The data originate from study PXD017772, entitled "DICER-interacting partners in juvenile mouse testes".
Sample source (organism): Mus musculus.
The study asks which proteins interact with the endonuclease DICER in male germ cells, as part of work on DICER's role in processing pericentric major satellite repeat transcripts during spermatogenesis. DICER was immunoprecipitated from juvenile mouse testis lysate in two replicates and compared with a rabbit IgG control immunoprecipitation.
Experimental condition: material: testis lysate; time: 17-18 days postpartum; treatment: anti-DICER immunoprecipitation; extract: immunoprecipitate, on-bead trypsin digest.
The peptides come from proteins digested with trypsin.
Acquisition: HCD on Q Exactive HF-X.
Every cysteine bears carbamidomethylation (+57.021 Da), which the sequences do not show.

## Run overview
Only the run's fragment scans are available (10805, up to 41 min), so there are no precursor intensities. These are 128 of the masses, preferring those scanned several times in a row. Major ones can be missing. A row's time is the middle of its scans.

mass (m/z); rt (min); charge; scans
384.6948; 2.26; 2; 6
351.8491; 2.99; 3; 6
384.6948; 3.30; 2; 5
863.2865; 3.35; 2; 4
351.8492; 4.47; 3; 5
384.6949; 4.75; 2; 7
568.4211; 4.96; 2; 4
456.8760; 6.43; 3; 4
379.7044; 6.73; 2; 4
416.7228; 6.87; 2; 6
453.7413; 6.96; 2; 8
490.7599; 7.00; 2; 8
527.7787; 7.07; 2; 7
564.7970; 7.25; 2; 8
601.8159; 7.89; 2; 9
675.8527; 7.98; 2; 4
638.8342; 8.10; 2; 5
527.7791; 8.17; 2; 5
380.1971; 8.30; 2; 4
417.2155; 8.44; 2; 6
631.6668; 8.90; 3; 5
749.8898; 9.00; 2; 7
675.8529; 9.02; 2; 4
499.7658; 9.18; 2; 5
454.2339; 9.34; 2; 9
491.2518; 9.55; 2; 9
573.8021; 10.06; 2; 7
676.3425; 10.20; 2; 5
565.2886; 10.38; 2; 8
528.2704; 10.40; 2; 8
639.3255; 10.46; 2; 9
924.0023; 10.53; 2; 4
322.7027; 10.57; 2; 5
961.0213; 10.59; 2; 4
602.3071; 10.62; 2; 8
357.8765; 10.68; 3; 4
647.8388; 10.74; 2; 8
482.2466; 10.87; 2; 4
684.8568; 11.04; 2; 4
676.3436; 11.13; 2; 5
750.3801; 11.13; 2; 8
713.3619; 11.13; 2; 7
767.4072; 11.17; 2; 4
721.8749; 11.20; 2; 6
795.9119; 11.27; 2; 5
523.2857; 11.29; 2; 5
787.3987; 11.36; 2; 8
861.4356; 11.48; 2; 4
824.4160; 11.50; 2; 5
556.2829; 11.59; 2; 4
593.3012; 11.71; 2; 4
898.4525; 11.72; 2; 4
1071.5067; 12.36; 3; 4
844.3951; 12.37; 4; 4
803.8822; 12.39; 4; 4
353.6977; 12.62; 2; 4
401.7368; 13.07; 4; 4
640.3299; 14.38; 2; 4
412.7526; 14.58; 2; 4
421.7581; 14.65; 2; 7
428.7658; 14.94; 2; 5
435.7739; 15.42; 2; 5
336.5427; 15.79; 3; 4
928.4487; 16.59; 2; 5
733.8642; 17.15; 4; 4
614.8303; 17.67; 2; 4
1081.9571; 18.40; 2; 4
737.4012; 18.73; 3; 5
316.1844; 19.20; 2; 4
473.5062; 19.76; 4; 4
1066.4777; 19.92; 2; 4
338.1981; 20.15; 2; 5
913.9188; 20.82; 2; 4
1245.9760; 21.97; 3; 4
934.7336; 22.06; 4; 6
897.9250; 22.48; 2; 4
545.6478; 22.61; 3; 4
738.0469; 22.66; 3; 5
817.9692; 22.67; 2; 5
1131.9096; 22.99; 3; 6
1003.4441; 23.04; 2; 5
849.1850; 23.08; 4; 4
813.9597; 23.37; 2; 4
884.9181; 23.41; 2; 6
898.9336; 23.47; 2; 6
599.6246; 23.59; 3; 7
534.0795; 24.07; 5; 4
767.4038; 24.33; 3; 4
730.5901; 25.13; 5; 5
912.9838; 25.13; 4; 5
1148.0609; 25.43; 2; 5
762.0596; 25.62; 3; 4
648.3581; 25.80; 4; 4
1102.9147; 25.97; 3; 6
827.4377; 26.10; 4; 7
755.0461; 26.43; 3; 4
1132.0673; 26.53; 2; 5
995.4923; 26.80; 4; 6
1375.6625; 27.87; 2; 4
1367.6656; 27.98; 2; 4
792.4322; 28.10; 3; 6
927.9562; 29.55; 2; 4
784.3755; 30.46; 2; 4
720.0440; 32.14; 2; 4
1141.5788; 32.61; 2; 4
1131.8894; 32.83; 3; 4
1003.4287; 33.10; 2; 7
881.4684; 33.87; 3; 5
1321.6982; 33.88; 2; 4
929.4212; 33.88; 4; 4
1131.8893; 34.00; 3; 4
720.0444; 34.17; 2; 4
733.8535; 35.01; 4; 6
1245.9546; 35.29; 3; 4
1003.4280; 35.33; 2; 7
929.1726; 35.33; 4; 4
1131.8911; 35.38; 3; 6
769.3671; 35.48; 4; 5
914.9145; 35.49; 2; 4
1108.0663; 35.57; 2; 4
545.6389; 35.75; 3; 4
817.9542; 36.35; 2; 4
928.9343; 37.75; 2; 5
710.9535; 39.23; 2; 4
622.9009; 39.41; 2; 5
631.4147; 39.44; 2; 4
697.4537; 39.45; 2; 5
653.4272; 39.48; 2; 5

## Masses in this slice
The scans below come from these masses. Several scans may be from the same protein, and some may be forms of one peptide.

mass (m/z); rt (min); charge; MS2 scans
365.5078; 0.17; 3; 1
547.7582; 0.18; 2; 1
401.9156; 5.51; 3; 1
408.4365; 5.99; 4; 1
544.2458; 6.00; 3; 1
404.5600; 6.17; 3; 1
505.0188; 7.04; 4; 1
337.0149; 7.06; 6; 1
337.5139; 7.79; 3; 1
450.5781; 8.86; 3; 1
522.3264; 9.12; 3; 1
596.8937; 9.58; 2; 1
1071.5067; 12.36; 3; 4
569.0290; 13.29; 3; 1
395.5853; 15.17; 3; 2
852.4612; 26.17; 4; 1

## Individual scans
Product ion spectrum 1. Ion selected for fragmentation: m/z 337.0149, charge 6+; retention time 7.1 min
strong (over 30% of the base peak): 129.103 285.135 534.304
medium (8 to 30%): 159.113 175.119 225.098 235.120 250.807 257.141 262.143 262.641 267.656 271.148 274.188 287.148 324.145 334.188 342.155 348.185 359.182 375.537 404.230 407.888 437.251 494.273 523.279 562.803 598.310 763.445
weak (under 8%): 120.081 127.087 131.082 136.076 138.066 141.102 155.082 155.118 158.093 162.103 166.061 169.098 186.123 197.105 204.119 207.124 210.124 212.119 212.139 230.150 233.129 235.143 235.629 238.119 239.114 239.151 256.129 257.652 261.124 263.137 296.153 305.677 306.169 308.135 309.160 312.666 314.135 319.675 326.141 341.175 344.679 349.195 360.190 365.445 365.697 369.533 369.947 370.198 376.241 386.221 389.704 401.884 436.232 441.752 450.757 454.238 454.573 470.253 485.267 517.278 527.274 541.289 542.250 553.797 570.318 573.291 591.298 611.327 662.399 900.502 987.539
Fragment ions:
ion	m/z
y1	175.119
y2	274.188
y3	437.251
y4	534.304
y4^2	267.656
y5	662.399
y6	763.445
y7	900.502
y7^2	450.757
y8	987.539
y8^2	494.273
y9^2	562.803
y9^3	375.537
y10^2	611.327
y10^3	407.888
b2	285.135
b3	342.155
b4	470.253
b4^2	235.629
b5	541.289
b5^2	271.148
b6^2	319.675
b7^2	348.185
y1-NH3	158.093
y4-NH3	517.278
y7-H2O^2	441.752
y8-H2O^2	485.267
y9-H2O^2	553.797
b3-H2O	324.145
b5-H2O	523.279
b5-H2O^2	262.143
b8-H2O^2	389.704
a2	257.141
int PG-CO	127.087
int AP-CO	141.102
int PG	155.082
int AP	169.098
int GK	186.123
int HS-CO	197.105
int PH-CO	207.124
int TK-H2O	212.139
int HS	225.098
int TK	230.150
int PY-CO	233.129
int PH	235.120
int YV-CO	235.143
int PGT-H2O	238.119
int HT	239.114
int PGT	256.129
int PY	261.124
int YV	263.137
int PYV	360.190
int FGKA	404.230
int SHTK	454.238
F immonium	120.081
Y immonium	136.076
Proposed sequence: HFGKAPGTPHSHTKPYVR
Chance of being right: 99%
Lower-ranked matches: none found
From: Large ribosomal subunit protein eL18 (Rpl18, P35980)

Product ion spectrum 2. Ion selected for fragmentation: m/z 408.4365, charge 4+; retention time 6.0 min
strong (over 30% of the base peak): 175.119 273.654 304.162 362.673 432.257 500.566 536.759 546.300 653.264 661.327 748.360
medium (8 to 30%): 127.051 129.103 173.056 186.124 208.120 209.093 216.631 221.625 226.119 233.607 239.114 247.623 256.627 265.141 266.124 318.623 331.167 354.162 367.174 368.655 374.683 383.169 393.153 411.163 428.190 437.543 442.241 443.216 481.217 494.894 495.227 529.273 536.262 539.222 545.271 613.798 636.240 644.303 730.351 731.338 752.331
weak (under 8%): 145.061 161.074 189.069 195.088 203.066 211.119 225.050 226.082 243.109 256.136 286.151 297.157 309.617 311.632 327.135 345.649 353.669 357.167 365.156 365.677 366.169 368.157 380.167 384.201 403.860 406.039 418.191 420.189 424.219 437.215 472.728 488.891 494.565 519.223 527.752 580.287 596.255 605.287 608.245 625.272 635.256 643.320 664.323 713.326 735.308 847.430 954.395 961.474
Fragment ions:
ion	m/z
y1	175.119
y2	304.162
y3	432.257
y3^2	216.631
y4	546.300
y4^2	273.654
y5	661.327
y5^2	331.167
y6	748.360
y6^2	374.683
y7	847.430
y7^2	424.219
y8	961.474
y9^2	545.271
y10^2	613.798
y11^2	664.323
y11^3	443.216
y13^3	500.566
b2	189.069
y2-H2O	286.151
y3-NH3^2	208.120
y4-NH3	529.273
y4-NH3^2	265.141
y5-H2O	643.320
y5-NH3	644.303
y6-H2O	730.351
y6-NH3	731.338
y6-H2O^2	365.677
y6-NH3^2	366.169
y8-NH3^2	472.728
y9-H2O^2	536.262
y9-NH3^2	536.759
y10-NH3^2	605.287
y12-NH3^2	713.326
a2	161.074
int GD-CO	145.061
int GD	173.056
int SD	203.066
int TH-CO	211.119
int TH	239.114
int QN	243.109
int HQ	266.124
int THQ	367.174
int HQN	380.167
int GDTH	411.163
int THQN	481.217
Proposed sequence: MGDTHQNVSDNKER
Chance of being right: 99%
Lower-ranked matches: none found
From: E3 ubiquitin-protein ligase TRIM21 (Trim21, Q62191)

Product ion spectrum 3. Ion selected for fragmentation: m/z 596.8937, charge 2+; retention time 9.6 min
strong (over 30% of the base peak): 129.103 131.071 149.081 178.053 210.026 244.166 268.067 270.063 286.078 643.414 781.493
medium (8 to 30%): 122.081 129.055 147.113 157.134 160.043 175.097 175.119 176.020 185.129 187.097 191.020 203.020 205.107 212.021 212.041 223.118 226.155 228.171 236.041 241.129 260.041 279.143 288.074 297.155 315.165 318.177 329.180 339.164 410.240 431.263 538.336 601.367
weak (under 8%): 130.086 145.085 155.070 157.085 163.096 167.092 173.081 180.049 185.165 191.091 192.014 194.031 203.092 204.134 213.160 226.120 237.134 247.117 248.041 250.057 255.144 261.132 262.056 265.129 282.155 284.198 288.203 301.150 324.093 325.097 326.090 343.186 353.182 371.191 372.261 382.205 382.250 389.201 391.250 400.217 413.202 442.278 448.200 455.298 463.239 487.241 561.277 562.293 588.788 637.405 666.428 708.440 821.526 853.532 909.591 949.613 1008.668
Fragment ions:
ion	m/z
y1	147.113
y2	244.166
y3	372.261
y7	781.493
y7^2	391.250
y8	909.591
y8^2	455.298
b2	185.129
b3	284.198
b6	637.405
b7	708.440
b8	821.526
b9	949.613
y1-H2O	129.103
y1-NH3	130.086
y2-H2O	226.155
a2	157.134
Proposed sequence: ALVKPQAIKPK
Chance of being right: 90%
Lower-ranked matches: none found
From: Large ribosomal subunit protein eL29 (Rpl29, P47915)

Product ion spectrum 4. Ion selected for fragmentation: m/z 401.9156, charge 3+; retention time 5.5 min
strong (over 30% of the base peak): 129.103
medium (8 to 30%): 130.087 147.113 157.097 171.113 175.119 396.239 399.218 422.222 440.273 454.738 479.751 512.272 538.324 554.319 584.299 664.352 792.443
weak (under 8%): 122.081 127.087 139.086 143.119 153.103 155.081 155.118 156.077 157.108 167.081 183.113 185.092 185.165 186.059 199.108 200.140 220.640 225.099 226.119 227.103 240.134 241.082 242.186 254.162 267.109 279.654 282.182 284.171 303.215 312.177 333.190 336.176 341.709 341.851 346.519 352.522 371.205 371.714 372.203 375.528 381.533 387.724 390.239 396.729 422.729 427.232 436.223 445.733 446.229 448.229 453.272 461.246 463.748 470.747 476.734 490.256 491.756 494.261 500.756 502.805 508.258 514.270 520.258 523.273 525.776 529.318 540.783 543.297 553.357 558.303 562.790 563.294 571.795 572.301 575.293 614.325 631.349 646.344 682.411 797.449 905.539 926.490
Fragment ions:
ion	m/z
y1	147.113
y2	284.171
y3	371.205
y6	664.352
y7	792.443
y7^2	396.729
y8	905.539
y8^2	453.272
y9^2	502.805
y10^2	538.324
b2	200.140
b10^2	529.318
y1-H2O	129.103
y1-NH3	130.087
y4-H2O	490.256
y6-H2O	646.344
y7-H2O^2	387.724
b2-NH3	183.113
b3-NH3	282.182
prec-NH3^3	396.239
Proposed sequence: KAVLKGVHSHK
Chance of being right: 99%
Lower-ranked matches: none found
From: Large ribosomal subunit protein uL23 (Rpl23a, P62751)

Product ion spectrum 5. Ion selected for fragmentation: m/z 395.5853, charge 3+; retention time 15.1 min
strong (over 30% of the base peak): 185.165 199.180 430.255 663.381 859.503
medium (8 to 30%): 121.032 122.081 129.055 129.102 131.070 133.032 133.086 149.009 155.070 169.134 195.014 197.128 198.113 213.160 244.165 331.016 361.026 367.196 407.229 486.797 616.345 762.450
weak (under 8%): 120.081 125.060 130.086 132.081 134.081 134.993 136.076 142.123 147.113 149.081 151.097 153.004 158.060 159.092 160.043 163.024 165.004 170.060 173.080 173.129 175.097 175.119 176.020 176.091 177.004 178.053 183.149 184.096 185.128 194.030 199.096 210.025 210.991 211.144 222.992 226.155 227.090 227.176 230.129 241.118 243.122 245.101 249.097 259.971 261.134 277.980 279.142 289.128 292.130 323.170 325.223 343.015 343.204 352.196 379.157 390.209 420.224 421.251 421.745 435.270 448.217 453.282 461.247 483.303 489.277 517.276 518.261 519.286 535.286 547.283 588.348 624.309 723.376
Fragment ions:
ion	m/z
y1	147.113
y2	244.165
y3	407.229
y4	535.286
y5	663.381
y6	762.450
y7	859.503
y7^2	430.255
y8^2	486.797
b2	213.160
y1-H2O	129.102
y1-NH3	130.086
y2-H2O	226.155
y4-H2O	517.276
y4-NH3	518.261
y7-NH3^2	421.745
a2	185.165
int PVK	325.223
int KQY	420.224
int PVKQ	453.282
int PVKQY	616.345
Y immonium	136.076
Proposed sequence: VLIPVKQYPK
Chance of being right: 99%
Lower-ranked matches: none found
From: KH domain-containing, RNA-binding, signal transduction-associated protein 1 (Khdrbs1, Q60749) (or a close relative)

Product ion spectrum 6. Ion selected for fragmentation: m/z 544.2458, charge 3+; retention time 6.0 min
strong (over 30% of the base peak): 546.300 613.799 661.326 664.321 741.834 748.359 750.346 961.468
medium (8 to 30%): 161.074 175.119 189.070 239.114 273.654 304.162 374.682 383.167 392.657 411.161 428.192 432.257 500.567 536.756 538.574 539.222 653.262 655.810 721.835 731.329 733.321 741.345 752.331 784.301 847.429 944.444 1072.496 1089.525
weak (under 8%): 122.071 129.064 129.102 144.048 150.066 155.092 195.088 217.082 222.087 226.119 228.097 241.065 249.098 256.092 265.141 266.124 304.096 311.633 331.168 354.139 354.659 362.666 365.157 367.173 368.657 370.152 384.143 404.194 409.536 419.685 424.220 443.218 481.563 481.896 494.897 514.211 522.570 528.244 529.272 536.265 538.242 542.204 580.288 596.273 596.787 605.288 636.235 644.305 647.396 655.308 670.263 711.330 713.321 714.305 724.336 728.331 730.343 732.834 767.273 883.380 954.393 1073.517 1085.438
Same neutral mass as scan 2, in a different charge state and at about the same time. Recurring here: scan 2's y6^2, y7, y7^2, y8, y10^2, y11^2, y11^3 and y13^3.
Fragment ions:
ion	m/z
y1	175.119
y2	304.162
y3	432.257
y4	546.300
y4^2	273.654
y5	661.326
y5^2	331.168
y6	748.359
y6^2	374.682
y7	847.429
y7^2	424.220
y8	961.468
y9	1089.525
y10^2	613.799
y11^2	664.321
y11^3	443.218
y12^2	721.835
y12^3	481.563
y13^2	750.346
y13^3	500.567
b2	189.070
b3	304.096
b5	542.204
b6	670.263
b7	784.301
b7^2	392.657
b8	883.380
b10	1085.438
y4-NH3	529.272
y4-NH3^2	265.141
y5-NH3	644.305
y6-H2O	730.343
y6-NH3	731.329
y8-NH3	944.444
y9-NH3	1072.496
y9-H2O^2	536.265
y9-NH3^2	536.756
y10-NH3^2	605.288
y11-NH3^2	655.810
y12-NH3^2	713.321
y13-H2O^2	741.345
y13-NH3^2	741.834
b7-NH3	767.273
b7-NH3^2	384.143
a2	161.074
a5	514.211
prec-H2O^3	538.242
prec-NH3^3	538.574
int DT	217.082
int TH	239.114
int HQ	266.124
int DTH	354.139
int THQ	367.173
int GDTH	411.161
y12^3+i	481.896
Proposed sequence: MGDTHQNVSDNKER
Chance of being right: 99%
Lower-ranked matches: none found
From: E3 ubiquitin-protein ligase TRIM21 (Trim21, Q62191)

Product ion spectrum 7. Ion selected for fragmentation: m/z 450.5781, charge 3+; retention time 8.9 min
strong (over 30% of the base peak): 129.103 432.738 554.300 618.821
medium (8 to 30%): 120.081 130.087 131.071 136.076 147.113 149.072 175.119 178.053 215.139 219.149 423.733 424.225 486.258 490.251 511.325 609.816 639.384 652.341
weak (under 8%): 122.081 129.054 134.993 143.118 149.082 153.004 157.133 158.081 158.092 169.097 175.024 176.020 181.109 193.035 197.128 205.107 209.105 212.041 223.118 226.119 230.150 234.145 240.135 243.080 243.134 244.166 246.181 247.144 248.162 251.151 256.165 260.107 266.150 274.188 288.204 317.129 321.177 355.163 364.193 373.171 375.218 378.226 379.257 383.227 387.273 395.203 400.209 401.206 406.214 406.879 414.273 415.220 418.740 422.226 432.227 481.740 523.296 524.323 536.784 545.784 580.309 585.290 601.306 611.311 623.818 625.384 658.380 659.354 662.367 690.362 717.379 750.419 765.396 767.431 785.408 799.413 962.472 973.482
Fragment ions:
ion	m/z
y1	175.119
y2	288.204
y4	580.309
y6^2	432.738
y7^2	490.251
y8^2	554.300
y9^2	618.821
b2	243.134
b4	486.258
y1-NH3	158.092
y6-H2O^2	423.733
y6-NH3^2	424.225
y7-NH3	962.472
y7-NH3^2	481.740
y8-NH3^2	545.784
y9-H2O^2	609.816
a2	215.139
int EKD-H2O	355.163
int EKD	373.171
Y immonium	136.076
Proposed sequence: LEKDQREYLR
Chance of being right: 95%
Lower-ranked matches: none found
From: E3 ubiquitin-protein ligase TRIM21 (Trim21, Q62191)

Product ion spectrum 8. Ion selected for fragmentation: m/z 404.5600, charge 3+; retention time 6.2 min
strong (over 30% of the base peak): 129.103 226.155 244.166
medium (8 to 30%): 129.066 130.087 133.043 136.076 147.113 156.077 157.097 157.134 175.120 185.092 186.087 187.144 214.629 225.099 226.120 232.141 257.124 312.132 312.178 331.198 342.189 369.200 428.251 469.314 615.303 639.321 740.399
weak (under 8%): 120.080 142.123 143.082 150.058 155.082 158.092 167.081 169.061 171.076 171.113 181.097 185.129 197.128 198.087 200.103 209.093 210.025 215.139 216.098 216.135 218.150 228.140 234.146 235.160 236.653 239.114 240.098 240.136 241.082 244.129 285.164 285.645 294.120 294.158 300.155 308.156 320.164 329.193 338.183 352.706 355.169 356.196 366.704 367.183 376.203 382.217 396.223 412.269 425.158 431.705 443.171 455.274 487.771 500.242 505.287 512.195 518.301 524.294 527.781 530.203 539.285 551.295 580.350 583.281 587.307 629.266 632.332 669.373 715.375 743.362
Fragment ions:
ion	m/z
y1	147.113
y2	244.166
y4	469.314
y4^2	235.160
b2	186.087
b3	342.189
b4	455.274
b4^2	228.140
b5	615.303
b5^2	308.156
b6	743.362
y1-H2O	129.103
y1-NH3	130.087
y2-H2O	226.155
y5-NH3	580.350
y8-NH3^2	505.287
b2-NH3	169.061
a2	158.092
a5	587.307
C(cam) immonium	133.043
Proposed sequence: GQRLCQPKPK
Chance of being right: 99%
Lower-ranked matches: none found
From: Large ribosomal subunit protein eL29 (Rpl29, P47915)

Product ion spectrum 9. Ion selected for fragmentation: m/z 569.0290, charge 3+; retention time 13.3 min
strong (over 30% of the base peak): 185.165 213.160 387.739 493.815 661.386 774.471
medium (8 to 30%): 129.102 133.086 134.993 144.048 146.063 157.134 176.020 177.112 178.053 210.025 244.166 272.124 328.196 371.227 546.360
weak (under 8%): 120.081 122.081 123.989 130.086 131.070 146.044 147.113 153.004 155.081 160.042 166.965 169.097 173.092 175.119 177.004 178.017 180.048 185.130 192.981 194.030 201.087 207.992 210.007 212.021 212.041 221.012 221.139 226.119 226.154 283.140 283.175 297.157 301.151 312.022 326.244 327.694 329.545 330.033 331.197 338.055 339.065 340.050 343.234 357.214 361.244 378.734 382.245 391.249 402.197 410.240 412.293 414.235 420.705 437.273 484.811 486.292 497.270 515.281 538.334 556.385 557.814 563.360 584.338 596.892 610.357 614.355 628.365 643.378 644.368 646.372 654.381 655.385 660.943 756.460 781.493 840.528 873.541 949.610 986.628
Against scan 3, the neutral mass is about 512.29 Da heavier. Shared peaks include that scan's y1, y2, y7 and y7^2.
Fragment ions:
ion	m/z
y1	147.113
y2	244.166
y5	556.385
y7	781.493
y7^2	391.249
y11^2	596.892
y12^2	660.943
b2	201.087
b3	272.124
b6	584.338
y1-H2O	129.102
y1-NH3	130.086
y2-H2O	226.154
a2	173.092
Proposed sequence: AEAIKALVKPQAIKPK
Chance of being right: 90%
Lower-ranked matches: none found
From: Large ribosomal subunit protein eL29 (Rpl29, P47915)

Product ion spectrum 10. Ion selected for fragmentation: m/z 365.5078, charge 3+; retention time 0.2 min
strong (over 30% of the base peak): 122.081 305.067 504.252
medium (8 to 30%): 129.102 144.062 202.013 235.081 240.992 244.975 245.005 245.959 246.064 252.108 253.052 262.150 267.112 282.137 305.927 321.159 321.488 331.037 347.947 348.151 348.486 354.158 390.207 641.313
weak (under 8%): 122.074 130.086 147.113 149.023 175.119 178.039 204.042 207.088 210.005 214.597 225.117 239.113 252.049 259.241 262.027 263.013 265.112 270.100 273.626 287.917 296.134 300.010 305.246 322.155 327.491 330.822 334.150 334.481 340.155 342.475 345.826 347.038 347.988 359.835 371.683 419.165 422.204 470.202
Fragment ions:
ion	m/z
y1	175.119
y2	262.150
y3	390.207
y4	504.252
y5	641.313
y5^2	321.159
y6^2	371.683
y7^2	422.204
y8^3	327.491
b2	252.108
b5^2	296.134
b2-NH3	235.081
prec-NH3^3	359.835
Proposed sequence: NHTTHNQSR
Chance of being right: 99%
Lower-ranked matches: none found
From: Large ribosomal subunit protein eL29 (Rpl29, P47915)

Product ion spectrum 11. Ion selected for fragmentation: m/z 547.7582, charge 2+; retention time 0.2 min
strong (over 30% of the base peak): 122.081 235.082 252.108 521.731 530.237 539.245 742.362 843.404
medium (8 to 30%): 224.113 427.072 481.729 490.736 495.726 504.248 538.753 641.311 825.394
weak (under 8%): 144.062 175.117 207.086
The same neutral mass as scan 10, at another charge and at about the same time. Shared peaks include scan 10's b2, y1, y4 and y5.
Fragment ions:
ion	m/z
y1	175.117
y4	504.248
y5	641.311
y6	742.362
y7	843.404
y8^2	490.736
b2	252.108
y7-H2O	825.394
y8-H2O^2	481.729
b2-NH3	235.082
a2	224.113
prec-H2O^2	538.753
prec-NH3^2	539.245
Proposed sequence: NHTTHNQSR
Chance of being right: 99%
Lower-ranked matches: none found
From: Large ribosomal subunit protein eL29 (Rpl29, P47915)

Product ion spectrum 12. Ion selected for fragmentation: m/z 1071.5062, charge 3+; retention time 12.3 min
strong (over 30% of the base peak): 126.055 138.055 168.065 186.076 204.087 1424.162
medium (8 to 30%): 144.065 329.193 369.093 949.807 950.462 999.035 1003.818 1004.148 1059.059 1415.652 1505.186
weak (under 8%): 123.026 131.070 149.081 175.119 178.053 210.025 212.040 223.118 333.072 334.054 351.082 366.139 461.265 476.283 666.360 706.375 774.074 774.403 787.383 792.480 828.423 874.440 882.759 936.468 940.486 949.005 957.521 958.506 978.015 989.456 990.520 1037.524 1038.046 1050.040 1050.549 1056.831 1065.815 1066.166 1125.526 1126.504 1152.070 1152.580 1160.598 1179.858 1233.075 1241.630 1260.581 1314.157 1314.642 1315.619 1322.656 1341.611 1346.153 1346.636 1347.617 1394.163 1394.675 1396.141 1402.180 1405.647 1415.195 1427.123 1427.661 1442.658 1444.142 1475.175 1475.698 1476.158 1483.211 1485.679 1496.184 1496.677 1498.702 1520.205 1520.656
Fragment ions:
ion	m/z
y1	175.119
y4	476.283
b3	329.193
b7	792.480
b8^2	461.265
b10-NH3	1160.598
HexNAc fragment oxonium	138.055
HexNAc fragment oxonium	144.065
HexNAc-2H2O oxonium	168.065
HexNAc-H2O oxonium	186.076
HexNAc oxonium	204.087
HexHexNAc oxonium	366.139
Y1^3	706.375
Y2^3	774.074
Y0^2	957.521
Y1^2	1059.059
Y3^2	1241.630
Y4^2	1322.656
Y2^3+i	774.403
Proposed sequence: TARPPLREQQFN(+1298.48)STIR
Chance of being right: 90%
Lower-ranked matches: none found

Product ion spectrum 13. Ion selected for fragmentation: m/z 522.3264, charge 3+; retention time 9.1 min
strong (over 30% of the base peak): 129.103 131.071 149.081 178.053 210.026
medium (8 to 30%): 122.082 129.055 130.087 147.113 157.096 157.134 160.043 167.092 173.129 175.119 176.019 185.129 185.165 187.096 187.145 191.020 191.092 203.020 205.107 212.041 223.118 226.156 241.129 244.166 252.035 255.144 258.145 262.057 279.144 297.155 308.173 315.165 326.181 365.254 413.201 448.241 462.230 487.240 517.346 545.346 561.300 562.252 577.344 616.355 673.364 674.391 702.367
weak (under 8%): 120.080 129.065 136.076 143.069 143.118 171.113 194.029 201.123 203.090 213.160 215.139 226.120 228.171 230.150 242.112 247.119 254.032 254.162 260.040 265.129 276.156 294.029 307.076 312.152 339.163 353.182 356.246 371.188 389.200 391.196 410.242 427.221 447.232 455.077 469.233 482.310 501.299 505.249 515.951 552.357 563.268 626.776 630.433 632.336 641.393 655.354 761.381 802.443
Relative to scan 3, this peptide measures about 372.18 Da heavier. The peaks in common include that scan's b2, y1 and y2. Shifted by that mass, divided by the ion's charge: scan 3's y7^2 to 577.344 (y10^2 here), y8^2 to 641.393 (y11^2 here).
Fragment ions:
ion	m/z
y1	147.113
y2	244.166
y3	391.196
y5	616.355
y10^2	577.344
y11^2	641.393
b2	185.129
y1-H2O	129.103
y1-NH3	130.087
y2-H2O	226.156
y10-CH4SO^2	545.346
a2	157.134
Proposed sequence: ALVKPQAIKPKM(+15.99)PK
Chance of being right: 90%
Lower-ranked matches: none found
From: Large ribosomal subunit protein eL29 (Rpl29, P47915)

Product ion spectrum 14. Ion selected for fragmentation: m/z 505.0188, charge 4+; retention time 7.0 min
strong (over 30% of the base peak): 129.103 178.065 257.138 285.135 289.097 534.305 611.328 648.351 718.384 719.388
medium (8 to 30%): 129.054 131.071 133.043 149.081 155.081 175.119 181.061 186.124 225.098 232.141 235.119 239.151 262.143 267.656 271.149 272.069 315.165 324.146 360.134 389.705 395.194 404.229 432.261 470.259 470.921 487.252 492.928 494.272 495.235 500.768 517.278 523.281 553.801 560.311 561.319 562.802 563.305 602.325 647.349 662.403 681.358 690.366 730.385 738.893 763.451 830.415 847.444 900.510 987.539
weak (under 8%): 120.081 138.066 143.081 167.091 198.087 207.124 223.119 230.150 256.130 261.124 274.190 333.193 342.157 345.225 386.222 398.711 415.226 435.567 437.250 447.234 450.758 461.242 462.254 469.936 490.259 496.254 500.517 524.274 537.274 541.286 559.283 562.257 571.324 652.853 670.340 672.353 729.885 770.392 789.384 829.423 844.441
The same neutral mass as scan 1, at another charge and at about the same time. Recurring here: scan 1's y5, y6, y7, y7^2, y8, y8^2, y9^2 and y10^2.
Fragment ions:
ion	m/z
y1	175.119
y2	274.190
y3	437.250
y4	534.305
y4^2	267.656
y5	662.403
y6	763.451
y7	900.510
y7^2	450.758
y8	987.539
y8^2	494.272
y9^2	562.802
y10^2	611.328
y12^2	690.366
y13^2	738.893
y13^3	492.928
b2	285.135
b3	342.157
b4	470.259
b5	541.286
b5^2	271.149
b8^2	398.711
b9^2	447.234
b11^2	559.283
y4-NH3	517.278
y9-H2O^2	553.801
y10-H2O^2	602.325
y11-H2O^2	652.853
y12-H2O^2	681.358
y13-H2O^2	729.885
y13-NH3^2	730.385
b3-H2O	324.146
b5-H2O	523.281
b5-H2O^2	262.143
b8-H2O^2	389.705
a2	257.138
prec-H2O^4	500.517
prec-NH3^4	500.768
int PG	155.081
int GK	186.124
int PH-CO	207.124
int HS	225.098
int TK	230.150
int PH	235.119
int PGT	256.130
int PY	261.124
int FGK	333.193
int FGKA	404.229
F immonium	120.081
y9^2+i	563.305
Proposed sequence: HFGKAPGTPHSHTKPYVR
Chance of being right: 99%
Lower-ranked matches: none found
From: Large ribosomal subunit protein eL18 (Rpl18, P35980)

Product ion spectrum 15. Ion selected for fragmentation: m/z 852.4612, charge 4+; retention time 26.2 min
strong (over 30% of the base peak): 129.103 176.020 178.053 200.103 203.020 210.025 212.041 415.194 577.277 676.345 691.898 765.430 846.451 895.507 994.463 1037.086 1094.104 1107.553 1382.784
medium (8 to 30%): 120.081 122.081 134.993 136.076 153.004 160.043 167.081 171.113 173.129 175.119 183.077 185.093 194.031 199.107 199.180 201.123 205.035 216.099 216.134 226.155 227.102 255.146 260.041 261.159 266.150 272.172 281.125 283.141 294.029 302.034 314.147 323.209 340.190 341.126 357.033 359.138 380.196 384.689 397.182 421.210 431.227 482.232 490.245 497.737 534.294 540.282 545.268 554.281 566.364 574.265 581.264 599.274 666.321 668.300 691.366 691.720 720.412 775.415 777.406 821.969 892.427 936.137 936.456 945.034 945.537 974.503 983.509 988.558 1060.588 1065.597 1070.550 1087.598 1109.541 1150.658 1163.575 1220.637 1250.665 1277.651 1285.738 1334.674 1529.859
Fragment ions:
ion	m/z
y1	175.119
y6	720.412
y9	1060.588
y11	1285.738
y12	1382.784
y12^2	691.898
y13	1529.859
y13^2	765.430
y14^2	821.969
y15^2	895.507
y16^2	945.034
y17^2	988.558
y18^2	1037.086
y18^3	691.720
y19^2	1065.597
y20^2	1094.104
y21^2	1150.658
b2	216.134
b5	574.265
b7^2	384.689
b9	994.463
b9^2	497.737
b10	1107.553
b10^2	554.281
b11	1220.637
b12	1277.651
b13	1334.674
b2-NH3	199.107
b10-H2O^2	545.268
int PPK	323.209
int PEL	340.190
int PTC-H2O	341.126
int PTC	359.138
int PPPE	421.210
int PSVF	431.227
int PPPEL	534.294
F immonium	120.081
Proposed sequence: SKPTCPPPELLGGPSVFIFPPKPKDTLMISR
Chance of being right: 99%
Lower-ranked matches: none found

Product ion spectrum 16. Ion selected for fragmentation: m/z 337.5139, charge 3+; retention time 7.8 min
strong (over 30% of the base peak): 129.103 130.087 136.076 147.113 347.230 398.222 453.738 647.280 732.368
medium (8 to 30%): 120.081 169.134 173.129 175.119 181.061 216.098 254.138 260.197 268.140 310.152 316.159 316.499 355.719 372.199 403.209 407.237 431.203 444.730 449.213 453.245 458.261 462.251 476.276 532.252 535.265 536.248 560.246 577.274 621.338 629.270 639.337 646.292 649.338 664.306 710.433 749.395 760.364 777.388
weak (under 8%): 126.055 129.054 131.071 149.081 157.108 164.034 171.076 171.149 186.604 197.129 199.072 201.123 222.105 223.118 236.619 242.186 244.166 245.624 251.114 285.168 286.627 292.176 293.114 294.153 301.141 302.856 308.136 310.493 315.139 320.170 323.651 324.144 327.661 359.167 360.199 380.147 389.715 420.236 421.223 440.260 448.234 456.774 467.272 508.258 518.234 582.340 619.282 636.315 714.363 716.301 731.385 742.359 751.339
Fragment ions:
ion	m/z
y1	147.113
y2	260.197
y3	347.230
y4	476.276
y5	639.337
y5^2	320.170
y6^2	398.222
y7^2	462.251
b2	216.098
b3	372.199
b3^2	186.604
b4	535.265
b5	664.306
b6	751.339
y1-H2O	129.103
y1-NH3	130.087
y2-H2O	242.186
y4-H2O	458.261
y7-H2O^2	453.245
y7-NH3^2	453.738
b2-NH3	199.072
b4-NH3	518.234
b5-H2O	646.292
b5-NH3	647.280
b5-H2O^2	323.651
b5-NH3^2	324.144
a5	636.315
int SL-CO	173.129
int SL	201.123
int QR	285.168
int YE	293.114
int YES	380.147
int RYE-H2O	431.203
int QRY	448.234
int RYE	449.213
int RYES	536.248
int QRYE	577.274
Y immonium	136.076
Proposed sequence: SQRYESLK
Chance of being right: 99%
Lower-ranked matches: none found
From: Large ribosomal subunit protein eL29 (Rpl29, P47915)

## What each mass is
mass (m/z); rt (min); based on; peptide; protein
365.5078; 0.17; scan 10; NHTTHNQSR; Rpl29
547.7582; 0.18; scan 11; NHTTHNQSR; Rpl29
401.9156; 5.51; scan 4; KAVLKGVHSHK; Rpl23a
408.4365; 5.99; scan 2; MGDTHQNVSDNKER; Trim21
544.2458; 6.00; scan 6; MGDTHQNVSDNKER; Trim21
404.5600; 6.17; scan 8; GQRLCQPKPK; Rpl29
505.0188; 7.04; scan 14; HFGKAPGTPHSHTKPYVR; Rpl18
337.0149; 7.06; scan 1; HFGKAPGTPHSHTKPYVR; Rpl18
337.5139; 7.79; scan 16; SQRYESLK; Rpl29
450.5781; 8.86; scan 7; LEKDQREYLR; Trim21
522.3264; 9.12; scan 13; ALVKPQAIKPKM(+15.99)PK; Rpl29
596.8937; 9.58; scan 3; ALVKPQAIKPK; Rpl29
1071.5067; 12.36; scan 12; TARPPLREQQFN(+1298.48)STIR; -
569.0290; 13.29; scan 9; AEAIKALVKPQAIKPK; Rpl29
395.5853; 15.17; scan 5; VLIPVKQYPK; Khdrbs1 (or a close relative)
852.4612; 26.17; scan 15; SKPTCPPPELLGGPSVFIFPPKPKDTLMISR; -

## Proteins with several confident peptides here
- Scans 2, 6 and 7: 2 peptides of E3 ubiquitin-protein ligase TRIM21 (Trim21, Q62191). These scans cover residues 204-213 and 315-328 of its 470 residues.
- Scans 3, 8, 9, 10, 11, 13 and 16: 6 peptides of Large ribosomal subunit protein eL29 (Rpl29, P47915). These scans cover residues 6-14, 26-33, 69-87 and 113-122 of its 160 residues.